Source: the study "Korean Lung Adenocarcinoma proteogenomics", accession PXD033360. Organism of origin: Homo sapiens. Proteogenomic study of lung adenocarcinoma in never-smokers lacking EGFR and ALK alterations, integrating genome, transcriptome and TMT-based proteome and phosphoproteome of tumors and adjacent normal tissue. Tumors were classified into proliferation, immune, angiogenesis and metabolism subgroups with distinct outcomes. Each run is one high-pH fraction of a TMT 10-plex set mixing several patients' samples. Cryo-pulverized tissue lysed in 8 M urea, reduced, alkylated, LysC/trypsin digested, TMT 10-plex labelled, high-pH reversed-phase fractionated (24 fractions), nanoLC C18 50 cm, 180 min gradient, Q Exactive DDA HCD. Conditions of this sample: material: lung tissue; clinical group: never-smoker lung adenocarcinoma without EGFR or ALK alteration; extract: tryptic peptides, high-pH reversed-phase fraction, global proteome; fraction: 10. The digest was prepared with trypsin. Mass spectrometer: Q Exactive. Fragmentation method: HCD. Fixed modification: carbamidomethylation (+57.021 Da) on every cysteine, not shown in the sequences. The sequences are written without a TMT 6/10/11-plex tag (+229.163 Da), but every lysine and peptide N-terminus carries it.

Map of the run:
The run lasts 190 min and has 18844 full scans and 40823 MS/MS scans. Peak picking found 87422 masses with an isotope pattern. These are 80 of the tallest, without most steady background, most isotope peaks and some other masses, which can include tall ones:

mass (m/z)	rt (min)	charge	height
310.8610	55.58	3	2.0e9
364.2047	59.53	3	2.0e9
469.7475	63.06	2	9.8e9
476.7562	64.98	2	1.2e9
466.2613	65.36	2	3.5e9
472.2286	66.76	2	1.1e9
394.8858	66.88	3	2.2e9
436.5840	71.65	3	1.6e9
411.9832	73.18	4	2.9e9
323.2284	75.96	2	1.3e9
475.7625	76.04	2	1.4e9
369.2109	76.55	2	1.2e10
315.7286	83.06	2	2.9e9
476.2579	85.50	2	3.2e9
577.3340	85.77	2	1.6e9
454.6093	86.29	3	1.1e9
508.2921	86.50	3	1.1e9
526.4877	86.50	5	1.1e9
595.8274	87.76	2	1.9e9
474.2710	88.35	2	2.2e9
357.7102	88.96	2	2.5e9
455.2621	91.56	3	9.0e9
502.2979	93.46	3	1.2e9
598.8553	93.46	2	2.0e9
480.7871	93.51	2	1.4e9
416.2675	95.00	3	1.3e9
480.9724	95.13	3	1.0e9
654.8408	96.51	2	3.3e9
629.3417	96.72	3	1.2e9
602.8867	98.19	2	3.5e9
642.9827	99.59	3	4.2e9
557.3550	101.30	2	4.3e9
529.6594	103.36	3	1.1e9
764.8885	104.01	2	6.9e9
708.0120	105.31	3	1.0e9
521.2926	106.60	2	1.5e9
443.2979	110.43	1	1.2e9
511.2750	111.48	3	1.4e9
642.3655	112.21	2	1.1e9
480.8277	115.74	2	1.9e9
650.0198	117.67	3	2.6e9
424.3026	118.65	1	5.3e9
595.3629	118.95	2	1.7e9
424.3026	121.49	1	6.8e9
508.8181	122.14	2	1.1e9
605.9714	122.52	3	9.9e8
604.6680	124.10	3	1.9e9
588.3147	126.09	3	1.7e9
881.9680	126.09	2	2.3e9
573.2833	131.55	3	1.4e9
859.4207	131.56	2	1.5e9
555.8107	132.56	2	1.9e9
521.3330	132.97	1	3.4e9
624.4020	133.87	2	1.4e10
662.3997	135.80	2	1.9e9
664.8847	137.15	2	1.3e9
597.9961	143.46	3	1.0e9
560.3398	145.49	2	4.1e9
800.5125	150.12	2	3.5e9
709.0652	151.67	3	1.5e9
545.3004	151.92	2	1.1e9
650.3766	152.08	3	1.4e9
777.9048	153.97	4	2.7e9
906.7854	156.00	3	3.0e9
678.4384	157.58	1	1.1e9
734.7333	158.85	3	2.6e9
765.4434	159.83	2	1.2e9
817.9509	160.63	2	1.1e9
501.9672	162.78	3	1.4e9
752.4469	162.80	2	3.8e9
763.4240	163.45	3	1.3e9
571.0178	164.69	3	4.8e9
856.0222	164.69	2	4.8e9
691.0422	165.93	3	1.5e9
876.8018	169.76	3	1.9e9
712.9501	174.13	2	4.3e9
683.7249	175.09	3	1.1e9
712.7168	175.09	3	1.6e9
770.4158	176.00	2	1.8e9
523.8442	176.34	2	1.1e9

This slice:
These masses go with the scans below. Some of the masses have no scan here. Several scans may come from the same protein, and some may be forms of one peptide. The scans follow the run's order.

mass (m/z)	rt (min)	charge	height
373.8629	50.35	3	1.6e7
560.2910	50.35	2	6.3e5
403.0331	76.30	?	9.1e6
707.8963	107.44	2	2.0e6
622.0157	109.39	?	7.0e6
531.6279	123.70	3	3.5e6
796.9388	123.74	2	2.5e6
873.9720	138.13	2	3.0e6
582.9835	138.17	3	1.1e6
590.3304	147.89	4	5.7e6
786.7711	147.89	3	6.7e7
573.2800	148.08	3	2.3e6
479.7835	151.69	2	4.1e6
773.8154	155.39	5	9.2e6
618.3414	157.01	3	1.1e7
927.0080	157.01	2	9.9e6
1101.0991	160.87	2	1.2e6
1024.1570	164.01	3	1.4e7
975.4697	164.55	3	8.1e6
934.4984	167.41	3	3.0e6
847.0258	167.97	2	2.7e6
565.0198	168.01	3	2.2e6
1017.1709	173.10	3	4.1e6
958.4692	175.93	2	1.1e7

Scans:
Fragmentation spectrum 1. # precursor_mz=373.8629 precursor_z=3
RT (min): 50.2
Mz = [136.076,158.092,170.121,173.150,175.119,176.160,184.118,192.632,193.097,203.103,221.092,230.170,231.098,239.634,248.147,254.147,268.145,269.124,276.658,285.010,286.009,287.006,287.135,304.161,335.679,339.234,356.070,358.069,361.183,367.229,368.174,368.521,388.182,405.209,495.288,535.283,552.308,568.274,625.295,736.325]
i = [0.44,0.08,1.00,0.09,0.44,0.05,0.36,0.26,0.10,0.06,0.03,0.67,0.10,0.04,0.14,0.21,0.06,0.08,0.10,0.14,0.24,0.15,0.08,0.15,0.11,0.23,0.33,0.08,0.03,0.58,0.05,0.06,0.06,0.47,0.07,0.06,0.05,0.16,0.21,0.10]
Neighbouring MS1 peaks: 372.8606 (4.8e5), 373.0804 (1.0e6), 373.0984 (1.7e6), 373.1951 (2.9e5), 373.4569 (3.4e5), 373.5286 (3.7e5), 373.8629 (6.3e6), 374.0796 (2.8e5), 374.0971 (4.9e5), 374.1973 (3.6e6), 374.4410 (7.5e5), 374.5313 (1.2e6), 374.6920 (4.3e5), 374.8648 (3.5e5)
Ions assigned:
mz,ion
175.119,y1
304.161,y2
405.209,y3
568.274,y4
625.295,y5
367.229,b1
184.118,b1++
495.288,b2
248.147,b2++
552.308,b3
276.658,b3++
158.092,y1-NH3
287.135,y2-NH3
388.182,y3-NH3
736.325,y6-NH3
368.174,y6-H2O++
239.634,b2-NH3++
535.283,b3-NH3
268.145,b3-NH3++
339.234,a1
193.097,internal GY-CO
203.103,internal TE-CO
221.092,internal GY
231.098,internal TE
136.076,imm(Y)
230.170,cleaved tag
Peptide call: HQGYTER [99%]
From: Ufm1-specific protease 2 (UFSP2, Q9NUQ7)

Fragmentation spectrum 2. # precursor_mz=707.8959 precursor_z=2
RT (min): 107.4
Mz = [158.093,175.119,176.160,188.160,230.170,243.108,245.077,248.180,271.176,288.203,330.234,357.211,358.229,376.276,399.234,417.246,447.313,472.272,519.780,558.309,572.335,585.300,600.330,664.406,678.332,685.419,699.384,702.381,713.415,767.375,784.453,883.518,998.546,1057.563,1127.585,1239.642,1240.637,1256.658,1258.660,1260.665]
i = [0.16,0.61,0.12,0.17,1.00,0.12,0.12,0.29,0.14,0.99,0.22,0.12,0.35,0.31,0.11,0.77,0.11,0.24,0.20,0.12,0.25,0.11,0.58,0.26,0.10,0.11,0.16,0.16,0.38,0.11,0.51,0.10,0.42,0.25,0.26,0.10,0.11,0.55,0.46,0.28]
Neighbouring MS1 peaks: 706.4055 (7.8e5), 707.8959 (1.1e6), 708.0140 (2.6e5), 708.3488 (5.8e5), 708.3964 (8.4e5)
Ions assigned:
mz,ion
175.119,y1
288.203,y2
417.246,y3
702.381,y6
1057.563,y9
358.229,b1
472.272,b2
600.330,b3
713.415,b4
784.453,b5
883.518,b6
998.546,b7
1127.585,b8
158.093,y1-NH3
271.176,y2-NH3
399.234,y3-H2O
330.234,a1
572.335,a3
685.419,a4
699.384,p-NH3++
243.108,internal NQ
245.077,internal DE
230.170,cleaved tag
Peptide call: QNQIAVDEIR [99%]
From: Myeloperoxidase (MPO, P05164)

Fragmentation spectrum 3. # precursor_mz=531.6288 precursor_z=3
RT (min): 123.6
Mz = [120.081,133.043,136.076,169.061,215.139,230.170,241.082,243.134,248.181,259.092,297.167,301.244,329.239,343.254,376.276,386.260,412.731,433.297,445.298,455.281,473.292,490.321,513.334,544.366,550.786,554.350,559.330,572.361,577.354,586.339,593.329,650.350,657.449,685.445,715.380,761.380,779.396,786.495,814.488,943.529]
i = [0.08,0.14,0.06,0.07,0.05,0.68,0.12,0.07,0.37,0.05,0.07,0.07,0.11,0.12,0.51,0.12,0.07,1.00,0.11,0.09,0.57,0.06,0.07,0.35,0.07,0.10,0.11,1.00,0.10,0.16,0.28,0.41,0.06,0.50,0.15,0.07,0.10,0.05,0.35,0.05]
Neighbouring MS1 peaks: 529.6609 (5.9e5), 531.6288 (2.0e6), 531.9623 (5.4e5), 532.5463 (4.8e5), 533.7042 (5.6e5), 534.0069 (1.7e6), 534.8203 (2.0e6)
Ions assigned:
mz,ion
376.276,y1
433.297,y2
593.329,y3
297.167,y3++
650.350,y4
779.396,y5
329.239,b1
386.260,b2
473.292,b3
572.361,b4
685.445,b5
814.488,b6
943.529,b7
761.380,y5-H2O
455.281,b3-H2O
554.350,b4-H2O
301.244,a1
445.298,a3
544.366,a4
657.449,a5
786.495,a6
215.139,internal LQ(deam)-CO
241.082,internal Q(deam)E-H2O
243.134,internal LQ(deam)
259.092,internal Q(deam)E
133.043,imm(C(cam))
230.170,cleaved tag
Peptide call: VGSVLQ(deam)EGCGK [99%]
From: Succinate dehydrogenase [ubiquinone] flavoprotein subunit, mitochondrial (SDHA, P31040)

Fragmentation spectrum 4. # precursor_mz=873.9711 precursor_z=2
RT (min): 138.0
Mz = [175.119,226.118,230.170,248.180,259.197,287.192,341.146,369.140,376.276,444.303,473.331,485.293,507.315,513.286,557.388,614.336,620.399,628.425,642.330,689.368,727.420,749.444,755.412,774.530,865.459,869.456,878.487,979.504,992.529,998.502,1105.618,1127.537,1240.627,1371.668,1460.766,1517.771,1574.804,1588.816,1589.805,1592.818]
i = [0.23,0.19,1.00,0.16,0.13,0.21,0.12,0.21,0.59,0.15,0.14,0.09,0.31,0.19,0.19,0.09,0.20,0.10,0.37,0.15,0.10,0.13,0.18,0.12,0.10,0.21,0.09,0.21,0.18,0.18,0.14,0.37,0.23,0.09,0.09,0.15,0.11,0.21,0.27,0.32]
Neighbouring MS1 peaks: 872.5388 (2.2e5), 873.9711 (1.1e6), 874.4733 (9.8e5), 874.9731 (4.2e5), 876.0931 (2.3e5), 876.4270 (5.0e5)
Ions assigned:
mz,ion
376.276,y1
507.315,y2
620.399,y3
749.444,y4
878.487,y5
992.529,y6
1105.618,y7
1460.766,y10
287.192,b1
513.286,b3
642.330,b4
755.412,b5
869.456,b6
998.502,b7
1127.537,b8
1240.627,b9
1371.668,b10
259.197,a1
485.293,a3
614.336,a4
727.420,a5
865.459,p-NH3++
230.170,cleaved tag
Peptide call: GPEEINEELMK [99%]
From: Cytosolic phospholipase A2 (PLA2G4A, P47712)

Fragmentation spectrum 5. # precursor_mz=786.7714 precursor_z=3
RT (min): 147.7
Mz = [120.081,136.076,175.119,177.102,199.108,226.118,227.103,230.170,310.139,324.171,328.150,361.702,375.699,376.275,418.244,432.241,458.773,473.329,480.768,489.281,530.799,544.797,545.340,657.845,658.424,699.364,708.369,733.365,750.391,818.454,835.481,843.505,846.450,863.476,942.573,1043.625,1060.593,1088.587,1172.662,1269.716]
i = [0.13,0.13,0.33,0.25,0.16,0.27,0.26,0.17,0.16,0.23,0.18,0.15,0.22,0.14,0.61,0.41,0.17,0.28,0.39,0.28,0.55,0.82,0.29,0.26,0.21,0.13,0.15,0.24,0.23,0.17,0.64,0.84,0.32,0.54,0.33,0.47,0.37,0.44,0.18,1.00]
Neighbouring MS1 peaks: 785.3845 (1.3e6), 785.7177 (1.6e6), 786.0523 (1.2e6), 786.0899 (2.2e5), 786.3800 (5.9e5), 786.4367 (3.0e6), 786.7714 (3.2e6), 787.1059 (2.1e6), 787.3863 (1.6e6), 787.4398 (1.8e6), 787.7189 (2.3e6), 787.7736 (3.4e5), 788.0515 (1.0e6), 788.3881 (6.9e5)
Ions assigned:
mz,ion
175.119,y1
545.340,y5
658.424,y6
843.505,y8
942.573,y9
1043.625,y10
1172.662,y11
1269.716,y12
750.391,b4
375.699,b4++
863.476,b5
432.241,b5++
480.768,b6++
1088.587,b7
544.797,b7++
657.845,b9++
708.369,b10++
733.365,b4-NH3
846.450,b5-NH3
699.364,b10-H2O++
835.481,a5
1060.593,a7
199.108,internal PE-CO
226.118,internal PQ
227.103,internal PE
310.139,internal PET-H2O
328.150,internal PET
120.081,imm(F)
230.170,cleaved tag
Peptide call: RFCGLPQPETVGQLGTVLR picked at isotope +1 [99%]
From: Myeloperoxidase (MPO, P05164)

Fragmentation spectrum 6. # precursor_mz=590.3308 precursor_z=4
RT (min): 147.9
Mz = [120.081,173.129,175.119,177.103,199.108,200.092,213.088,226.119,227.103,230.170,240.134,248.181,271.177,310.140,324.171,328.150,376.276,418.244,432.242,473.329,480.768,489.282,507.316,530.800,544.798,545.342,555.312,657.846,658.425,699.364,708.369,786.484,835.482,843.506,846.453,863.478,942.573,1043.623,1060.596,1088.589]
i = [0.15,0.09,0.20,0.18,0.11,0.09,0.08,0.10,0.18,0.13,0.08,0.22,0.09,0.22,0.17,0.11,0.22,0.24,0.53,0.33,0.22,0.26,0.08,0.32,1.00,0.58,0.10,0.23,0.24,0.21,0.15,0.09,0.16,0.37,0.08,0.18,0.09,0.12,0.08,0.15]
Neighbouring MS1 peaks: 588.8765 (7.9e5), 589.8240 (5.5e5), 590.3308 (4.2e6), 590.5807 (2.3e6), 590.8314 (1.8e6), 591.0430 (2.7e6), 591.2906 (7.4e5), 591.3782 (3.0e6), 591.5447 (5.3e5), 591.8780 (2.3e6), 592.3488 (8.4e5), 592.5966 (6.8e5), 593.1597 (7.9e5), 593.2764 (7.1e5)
Ions assigned:
mz,ion
175.119,y1
545.342,y5
658.425,y6
786.484,y7
843.506,y8
942.573,y9
1043.623,y10
863.478,b5
432.242,b5++
480.768,b6++
1088.589,b7
544.798,b7++
657.846,b9++
708.369,b10++
271.177,y2-NH3
846.453,b5-NH3
699.364,b10-H2O++
835.482,a5
1060.596,a7
199.108,internal PE-CO
226.119,internal PQ
227.103,internal PE
310.140,internal PET-H2O
328.150,internal PET
120.081,imm(F)
230.170,cleaved tag
Peptide call: RFCGLPQPETVGQLGTVLR picked at isotope +1 [99%]
From: Myeloperoxidase (MPO, P05164)

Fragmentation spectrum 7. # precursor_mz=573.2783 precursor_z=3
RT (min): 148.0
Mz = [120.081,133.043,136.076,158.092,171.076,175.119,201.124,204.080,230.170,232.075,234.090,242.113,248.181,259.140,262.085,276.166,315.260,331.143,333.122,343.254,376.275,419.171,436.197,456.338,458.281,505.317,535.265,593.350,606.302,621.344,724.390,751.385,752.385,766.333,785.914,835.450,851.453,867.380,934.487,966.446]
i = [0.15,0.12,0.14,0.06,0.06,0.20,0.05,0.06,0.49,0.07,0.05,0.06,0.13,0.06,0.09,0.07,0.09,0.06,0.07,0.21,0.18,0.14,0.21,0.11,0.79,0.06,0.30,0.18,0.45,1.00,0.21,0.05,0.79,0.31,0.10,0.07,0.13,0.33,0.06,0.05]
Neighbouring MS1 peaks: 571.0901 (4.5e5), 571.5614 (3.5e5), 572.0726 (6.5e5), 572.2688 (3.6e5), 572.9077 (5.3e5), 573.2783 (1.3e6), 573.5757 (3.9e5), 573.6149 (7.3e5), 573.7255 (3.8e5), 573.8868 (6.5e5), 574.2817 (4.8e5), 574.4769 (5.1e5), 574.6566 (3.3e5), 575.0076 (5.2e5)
Ions assigned:
mz,ion
175.119,y1
276.166,y2
436.197,y3
535.265,y4
606.302,y5
766.333,y6
867.380,y7
966.446,y8
343.254,b1
458.281,b2
621.344,b3
752.385,b4
851.453,b5
158.092,y1-NH3
259.140,y2-NH3
419.171,y3-NH3
934.487,b6-H2O
315.260,a1
593.350,a3
724.390,a4
201.124,internal VT
204.080,internal CA-CO
232.075,internal CA
234.090,internal TC-CO
262.085,internal TC
331.143,internal CAV
333.122,internal TCA
133.043,imm(C(cam))
136.076,imm(Y)
230.170,cleaved tag
Peptide call: LDYMVTCAVCTR [99%]
From: Uncharacterized protein KIAA0930 (KIAA0930, Q6ICG6)

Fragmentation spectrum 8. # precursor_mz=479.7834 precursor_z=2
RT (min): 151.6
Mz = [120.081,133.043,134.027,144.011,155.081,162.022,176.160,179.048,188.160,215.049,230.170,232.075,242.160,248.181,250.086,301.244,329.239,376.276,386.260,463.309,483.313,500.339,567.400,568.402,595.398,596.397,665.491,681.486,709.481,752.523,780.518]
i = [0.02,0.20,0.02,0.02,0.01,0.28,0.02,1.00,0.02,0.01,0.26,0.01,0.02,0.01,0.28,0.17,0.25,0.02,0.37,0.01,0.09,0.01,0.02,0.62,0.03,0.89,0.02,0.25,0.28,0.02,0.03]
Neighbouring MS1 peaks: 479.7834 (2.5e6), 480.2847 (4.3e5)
Ions assigned:
mz,ion
179.048,y1
250.086,y2
329.239,b1
386.260,b2
483.313,b3
596.397,b4
709.481,b5
780.518,b6
232.075,y2-H2O
301.244,a1
568.402,a4
681.486,a5
752.523,a6
155.081,internal GP
133.043,imm(C(cam))
230.170,cleaved tag
Peptide call: VGPLLAC [99%]
From: Myeloperoxidase (MPO, P05164) (or a close relative)

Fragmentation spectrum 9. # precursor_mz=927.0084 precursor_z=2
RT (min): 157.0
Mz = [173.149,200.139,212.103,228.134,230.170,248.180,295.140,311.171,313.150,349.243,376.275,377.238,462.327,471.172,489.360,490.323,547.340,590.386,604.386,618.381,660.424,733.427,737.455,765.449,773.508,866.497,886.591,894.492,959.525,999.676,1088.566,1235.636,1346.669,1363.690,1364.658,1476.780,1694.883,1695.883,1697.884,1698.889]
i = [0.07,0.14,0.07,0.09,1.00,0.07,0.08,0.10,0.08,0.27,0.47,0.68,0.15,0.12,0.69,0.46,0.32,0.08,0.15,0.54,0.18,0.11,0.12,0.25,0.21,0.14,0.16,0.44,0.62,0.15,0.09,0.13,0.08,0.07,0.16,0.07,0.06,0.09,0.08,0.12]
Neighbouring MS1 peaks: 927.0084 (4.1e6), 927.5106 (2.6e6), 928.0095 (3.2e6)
Ions assigned:
mz,ion
376.275,y1
489.360,y2
604.386,y3
733.427,y4
959.525,y6
1088.566,y7
1235.636,y8
1363.690,y9
1476.780,y10
377.238,b1
490.323,b2
618.381,b3
765.449,b4
894.492,b5
1364.658,b9
349.243,a1
462.327,a2
590.386,a3
737.455,a4
866.497,a5
471.172,internal PEED
230.170,cleaved tag
Peptide call: FIQFEPEEDIK [99%]
From: Ufm1-specific protease 2 (UFSP2, Q9NUQ7)

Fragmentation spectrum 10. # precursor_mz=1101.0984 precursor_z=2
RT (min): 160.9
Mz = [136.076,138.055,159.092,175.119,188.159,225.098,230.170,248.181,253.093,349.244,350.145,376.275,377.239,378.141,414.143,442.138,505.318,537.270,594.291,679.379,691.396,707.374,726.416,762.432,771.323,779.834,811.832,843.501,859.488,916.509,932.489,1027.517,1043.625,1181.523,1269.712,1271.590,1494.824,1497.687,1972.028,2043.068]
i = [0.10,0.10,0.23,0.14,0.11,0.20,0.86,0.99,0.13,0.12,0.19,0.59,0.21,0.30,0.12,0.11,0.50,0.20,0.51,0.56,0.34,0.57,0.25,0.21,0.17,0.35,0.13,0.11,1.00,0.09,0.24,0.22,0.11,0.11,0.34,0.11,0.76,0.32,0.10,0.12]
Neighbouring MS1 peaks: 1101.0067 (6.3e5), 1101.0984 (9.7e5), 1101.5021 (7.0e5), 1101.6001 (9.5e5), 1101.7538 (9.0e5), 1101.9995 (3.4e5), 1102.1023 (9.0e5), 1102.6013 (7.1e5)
Ions assigned:
mz,ion
175.119,y1
843.501,y8
1043.625,y10
1269.712,y12
1494.824,y14
377.239,b1
537.270,b2
594.291,b3
707.374,b4
932.489,b6
349.244,a1
679.379,a4
230.170,cleaved tag
Peptide call: FCGLPQPETVGQLGTVLR [90%]
From: Myeloperoxidase (MPO, P05164)

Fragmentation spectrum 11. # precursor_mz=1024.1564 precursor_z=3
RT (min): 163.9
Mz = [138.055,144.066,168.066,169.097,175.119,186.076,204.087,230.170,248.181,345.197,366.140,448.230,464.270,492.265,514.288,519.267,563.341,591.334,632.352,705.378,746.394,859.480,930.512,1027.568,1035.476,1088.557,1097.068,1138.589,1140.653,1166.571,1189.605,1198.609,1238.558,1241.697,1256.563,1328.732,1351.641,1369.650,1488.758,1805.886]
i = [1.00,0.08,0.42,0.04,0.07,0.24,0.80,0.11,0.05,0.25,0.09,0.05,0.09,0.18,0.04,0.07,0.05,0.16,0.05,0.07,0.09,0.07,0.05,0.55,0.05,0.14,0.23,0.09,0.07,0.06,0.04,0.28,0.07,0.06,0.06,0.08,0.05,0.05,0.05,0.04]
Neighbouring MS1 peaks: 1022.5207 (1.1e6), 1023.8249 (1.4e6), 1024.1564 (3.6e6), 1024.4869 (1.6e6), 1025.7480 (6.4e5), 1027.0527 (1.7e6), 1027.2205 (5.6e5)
Ions assigned:
mz,ion
175.119,y1
448.230,y3
519.267,y4
632.352,y5
746.394,y6
859.480,y7
930.512,y8
1027.568,y9
514.288,y9++
1140.653,y10
1241.697,y11
1328.732,y12
1488.758,y13
345.197,b1
492.265,b2
591.334,b3
705.378,b4
1166.571,b8
1035.476,b7-H2O
464.270,a2
563.341,a3
138.055,oxonium HexNAc fragment
144.066,oxonium HexNAc fragment
168.066,oxonium HexNAc-2H2O
186.076,oxonium HexNAc-H2O
204.087,oxonium HexNAc
366.140,oxonium HexHexNAc
1097.068,Y0++
1198.609,Y1++
169.097,internal PA
230.170,cleaved tag
Peptide call: DFVNCSTLPALNLASWR with an N-glycan of about 876 Da, composition not settled, taking the precursor as the M+1 isotope peak [90%]
From: Myeloperoxidase (MPO, P05164)

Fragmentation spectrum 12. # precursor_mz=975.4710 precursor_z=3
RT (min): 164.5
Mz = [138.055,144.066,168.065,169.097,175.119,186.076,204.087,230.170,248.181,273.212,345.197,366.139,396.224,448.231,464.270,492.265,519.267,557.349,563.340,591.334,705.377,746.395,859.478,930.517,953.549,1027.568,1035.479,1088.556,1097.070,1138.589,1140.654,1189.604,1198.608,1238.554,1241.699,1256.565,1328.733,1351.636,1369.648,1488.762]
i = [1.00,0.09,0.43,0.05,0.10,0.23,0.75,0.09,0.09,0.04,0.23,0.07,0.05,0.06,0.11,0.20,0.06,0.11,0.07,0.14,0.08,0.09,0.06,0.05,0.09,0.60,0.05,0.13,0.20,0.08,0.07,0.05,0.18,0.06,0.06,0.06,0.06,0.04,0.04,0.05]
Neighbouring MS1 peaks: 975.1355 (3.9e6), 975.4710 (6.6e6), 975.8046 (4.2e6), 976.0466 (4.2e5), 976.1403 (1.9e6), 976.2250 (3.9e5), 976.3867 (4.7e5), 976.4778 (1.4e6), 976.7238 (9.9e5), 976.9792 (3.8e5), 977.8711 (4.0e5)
Ions assigned:
mz,ion
175.119,y1
448.231,y3
519.267,y4
746.395,y6
859.478,y7
930.517,y8
1027.568,y9
1140.654,y10
1241.699,y11
1328.733,y12
1488.762,y13
345.197,b1
492.265,b2
591.334,b3
705.377,b4
1035.479,b7-H2O
464.270,a2
563.340,a3
138.055,oxonium HexNAc fragment
144.066,oxonium HexNAc fragment
168.065,oxonium HexNAc-2H2O
186.076,oxonium HexNAc-H2O
204.087,oxonium HexNAc
366.139,oxonium HexHexNAc
1097.070,Y0++
1198.608,Y1++
169.097,internal PA
396.224,internal PALN
230.170,cleaved tag
Peptide call: DFVN(HexNAc2Hex2)CSTLPALNLASWR picked at isotope +1 [90%]
From: Myeloperoxidase (MPO, P05164)

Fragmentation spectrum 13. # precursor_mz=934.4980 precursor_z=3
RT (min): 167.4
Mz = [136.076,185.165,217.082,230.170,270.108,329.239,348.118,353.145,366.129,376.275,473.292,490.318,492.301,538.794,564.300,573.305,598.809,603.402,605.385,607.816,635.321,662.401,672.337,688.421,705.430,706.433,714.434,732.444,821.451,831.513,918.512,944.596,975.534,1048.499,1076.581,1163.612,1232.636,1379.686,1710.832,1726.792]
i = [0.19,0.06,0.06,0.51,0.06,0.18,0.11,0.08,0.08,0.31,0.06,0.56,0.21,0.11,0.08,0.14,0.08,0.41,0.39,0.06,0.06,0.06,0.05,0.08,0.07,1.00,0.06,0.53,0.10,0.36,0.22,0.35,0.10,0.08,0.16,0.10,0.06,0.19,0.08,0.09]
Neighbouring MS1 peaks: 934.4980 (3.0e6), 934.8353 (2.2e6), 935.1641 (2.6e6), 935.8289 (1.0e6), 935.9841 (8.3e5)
Ions assigned:
mz,ion
376.275,y1
490.318,y2
603.402,y3
732.444,y4
831.513,y5
944.596,y6
329.239,b1
492.301,b2
605.385,b3
706.433,b4
918.512,b6
975.534,b7
1076.581,b8
1163.612,b9
1379.686,b11
473.292,y2-NH3
714.434,y4-H2O
688.421,b4-H2O
1232.636,b10-H2O
1726.792,b14-H2O
217.082,internal SE
270.108,internal PDG
348.118,internal YDS-H2O
366.129,internal YDS
136.076,imm(Y)
230.170,cleaved tag
Peptide call: VYLTPDGTSSEYDSILVEINK [99%]
From: Plexin-B2 (PLXNB2, O15031)

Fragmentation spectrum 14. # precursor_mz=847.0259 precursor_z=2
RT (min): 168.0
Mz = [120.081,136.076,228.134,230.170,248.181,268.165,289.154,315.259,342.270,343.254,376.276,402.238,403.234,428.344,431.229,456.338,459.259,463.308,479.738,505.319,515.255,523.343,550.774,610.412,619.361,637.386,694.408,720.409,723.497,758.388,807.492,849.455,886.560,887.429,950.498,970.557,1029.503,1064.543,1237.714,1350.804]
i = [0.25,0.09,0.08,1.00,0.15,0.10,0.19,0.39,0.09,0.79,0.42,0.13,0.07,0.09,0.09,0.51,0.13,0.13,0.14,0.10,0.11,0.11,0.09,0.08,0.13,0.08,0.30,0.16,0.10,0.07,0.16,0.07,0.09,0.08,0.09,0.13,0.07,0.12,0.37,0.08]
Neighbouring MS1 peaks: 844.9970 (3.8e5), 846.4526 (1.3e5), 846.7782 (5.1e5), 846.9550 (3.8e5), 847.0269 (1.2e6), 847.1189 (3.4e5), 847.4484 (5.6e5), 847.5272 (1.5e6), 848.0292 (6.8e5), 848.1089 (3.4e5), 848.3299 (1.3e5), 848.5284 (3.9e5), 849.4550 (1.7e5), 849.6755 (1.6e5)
Ions assigned:
mz,ion
376.276,y1
523.343,y2
637.386,y3
694.408,y4
807.492,y5
970.557,y6
1237.714,y9
619.361,y9++
1350.804,y10
343.254,b1
456.338,b2
610.412,b4
723.497,b5
886.560,b6
315.259,a1
428.344,a2
268.165,internal LPG
431.229,internal PGLY
120.081,imm(F)
136.076,imm(Y)
230.170,cleaved tag
Peptide call: ILPGLYIGNFK [99%]
From: Dual specificity protein phosphatase 22 (DUSP22, Q9NRW4)

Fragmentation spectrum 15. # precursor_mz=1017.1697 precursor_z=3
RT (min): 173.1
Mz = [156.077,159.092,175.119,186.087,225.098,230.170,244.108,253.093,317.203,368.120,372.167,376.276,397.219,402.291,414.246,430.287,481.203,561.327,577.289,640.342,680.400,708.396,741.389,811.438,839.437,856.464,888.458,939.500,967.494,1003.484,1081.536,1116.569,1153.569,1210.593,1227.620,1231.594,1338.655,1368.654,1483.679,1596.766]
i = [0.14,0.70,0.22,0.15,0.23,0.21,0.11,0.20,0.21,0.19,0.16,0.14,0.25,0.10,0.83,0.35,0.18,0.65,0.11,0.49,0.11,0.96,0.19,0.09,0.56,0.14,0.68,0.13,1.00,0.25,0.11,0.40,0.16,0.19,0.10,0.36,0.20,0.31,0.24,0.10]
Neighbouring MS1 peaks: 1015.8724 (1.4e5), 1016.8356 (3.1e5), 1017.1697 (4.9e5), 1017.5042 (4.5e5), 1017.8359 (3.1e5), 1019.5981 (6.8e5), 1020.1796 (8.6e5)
Ions assigned:
mz,ion
175.119,y1
414.246,y4
640.342,y6
741.389,y7
888.458,y8
1003.484,y9
1116.569,y10
1231.594,y11
1368.654,y12
1483.679,y13
1596.766,y14
317.203,b1
430.287,b2
561.327,b3
708.396,b4
839.437,b5
967.494,b6
1153.569,b7
1210.593,b8
1338.655,b9
397.219,y4-NH3
402.291,a2
680.400,a4
811.438,a5
939.500,a6
186.087,internal GQ
225.098,internal DH-CO
244.108,internal WG
253.093,internal DH
368.120,internal DHD
372.167,internal QWG
481.203,internal LDHD
159.092,imm(W)
230.170,cleaved tag
Peptide call: SLMFMQWGQLLDHDLDFTPEPAAR picked at isotope +2 [99%]
From: Myeloperoxidase (MPO, P05164)

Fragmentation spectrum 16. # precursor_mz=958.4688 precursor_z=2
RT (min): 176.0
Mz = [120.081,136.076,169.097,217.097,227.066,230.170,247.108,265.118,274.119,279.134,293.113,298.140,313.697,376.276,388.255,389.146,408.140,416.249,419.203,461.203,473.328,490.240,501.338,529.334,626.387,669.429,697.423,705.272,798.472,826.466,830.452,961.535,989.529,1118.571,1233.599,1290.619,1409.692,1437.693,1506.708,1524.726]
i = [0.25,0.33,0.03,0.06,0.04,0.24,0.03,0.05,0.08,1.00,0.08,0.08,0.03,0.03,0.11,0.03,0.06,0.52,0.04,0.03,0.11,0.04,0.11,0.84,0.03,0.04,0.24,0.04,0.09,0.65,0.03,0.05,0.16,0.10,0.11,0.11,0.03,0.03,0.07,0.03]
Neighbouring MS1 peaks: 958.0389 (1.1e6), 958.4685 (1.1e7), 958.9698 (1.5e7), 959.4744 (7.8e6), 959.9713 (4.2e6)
Ions assigned:
mz,ion
279.134,y2
416.249,b1
529.334,b2
626.387,b3
697.423,b4
826.466,b5
989.529,b6
1118.571,b7
1233.599,b8
1290.619,b9
1437.693,b10
1524.726,b11
1506.708,b11-H2O
388.255,a1
501.338,a2
669.429,a4
798.472,a5
961.535,a6
1409.692,a10
169.097,internal PA
265.118,internal EY-CO
293.113,internal EY
298.140,internal PAE
408.140,internal YED
461.203,internal PAEY
705.272,internal PAEYED
120.081,imm(F)
136.076,imm(Y)
230.170,cleaved tag
Peptide call: WLPAEYEDGFSLPY [99%]
From: Myeloperoxidase (MPO, P05164)

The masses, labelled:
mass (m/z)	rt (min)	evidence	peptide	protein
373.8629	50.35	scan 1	HQGYTER	UFSP2
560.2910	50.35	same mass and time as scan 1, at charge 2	HQGYTER	UFSP2
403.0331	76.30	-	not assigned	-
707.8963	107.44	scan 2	QNQIAVDEIR	MPO
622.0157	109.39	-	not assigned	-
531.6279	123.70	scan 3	VGSVLQ(deam)EGCGK	SDHA
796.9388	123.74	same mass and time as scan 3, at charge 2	VGSVLQ(deam)EGCGK	SDHA
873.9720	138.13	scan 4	GPEEINEELMK	PLA2G4A
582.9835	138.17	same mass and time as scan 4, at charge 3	GPEEINEELMK	PLA2G4A
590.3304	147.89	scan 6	RFCGLPQPETVGQLGTVLR picked at isotope +1	MPO
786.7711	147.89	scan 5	RFCGLPQPETVGQLGTVLR picked at isotope +1	MPO
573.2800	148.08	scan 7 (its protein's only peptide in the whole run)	LDYMVTCAVCTR	KIAA0930 (rests on one peptide)
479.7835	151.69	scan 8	VGPLLAC	MPO (or a close relative)
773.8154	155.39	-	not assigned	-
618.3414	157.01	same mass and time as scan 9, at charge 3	FIQFEPEEDIK	UFSP2
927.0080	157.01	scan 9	FIQFEPEEDIK	UFSP2
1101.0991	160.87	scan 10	FCGLPQPETVGQLGTVLR	MPO
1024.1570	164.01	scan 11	DFVNCSTLPALNLASWR with an N-glycan of about 876 Da, composition not settled, taking the precursor as the M+1 isotope peak	MPO
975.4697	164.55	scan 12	DFVN(HexNAc2Hex2)CSTLPALNLASWR picked at isotope +1	MPO
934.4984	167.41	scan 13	VYLTPDGTSSEYDSILVEINK	PLXNB2
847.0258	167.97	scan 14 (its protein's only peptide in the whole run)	ILPGLYIGNFK	DUSP22 (rests on one peptide)
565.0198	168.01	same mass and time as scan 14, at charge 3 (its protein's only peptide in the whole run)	ILPGLYIGNFK	DUSP22 (rests on one peptide)
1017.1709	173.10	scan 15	SLMFMQWGQLLDHDLDFTPEPAAR picked at isotope +2	MPO
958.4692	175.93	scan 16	WLPAEYEDGFSLPY	MPO

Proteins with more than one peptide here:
- Scans 1 and 9: 2 peptides of Ufm1-specific protease 2 (UFSP2, Q9NUQ7). These scans cover residues 87-97 and 316-322 of its 469 residues.
- Scans 2, 5, 6, 8, 10, 11, 12, 15 and 16: 7 peptides of Myeloperoxidase (MPO, P05164). These scans cover residues 198-211, 249-272, 560-569, 604-622, 657-663 and 726-742 of its 745 residues. 1 of the peptides could also come from a close relative.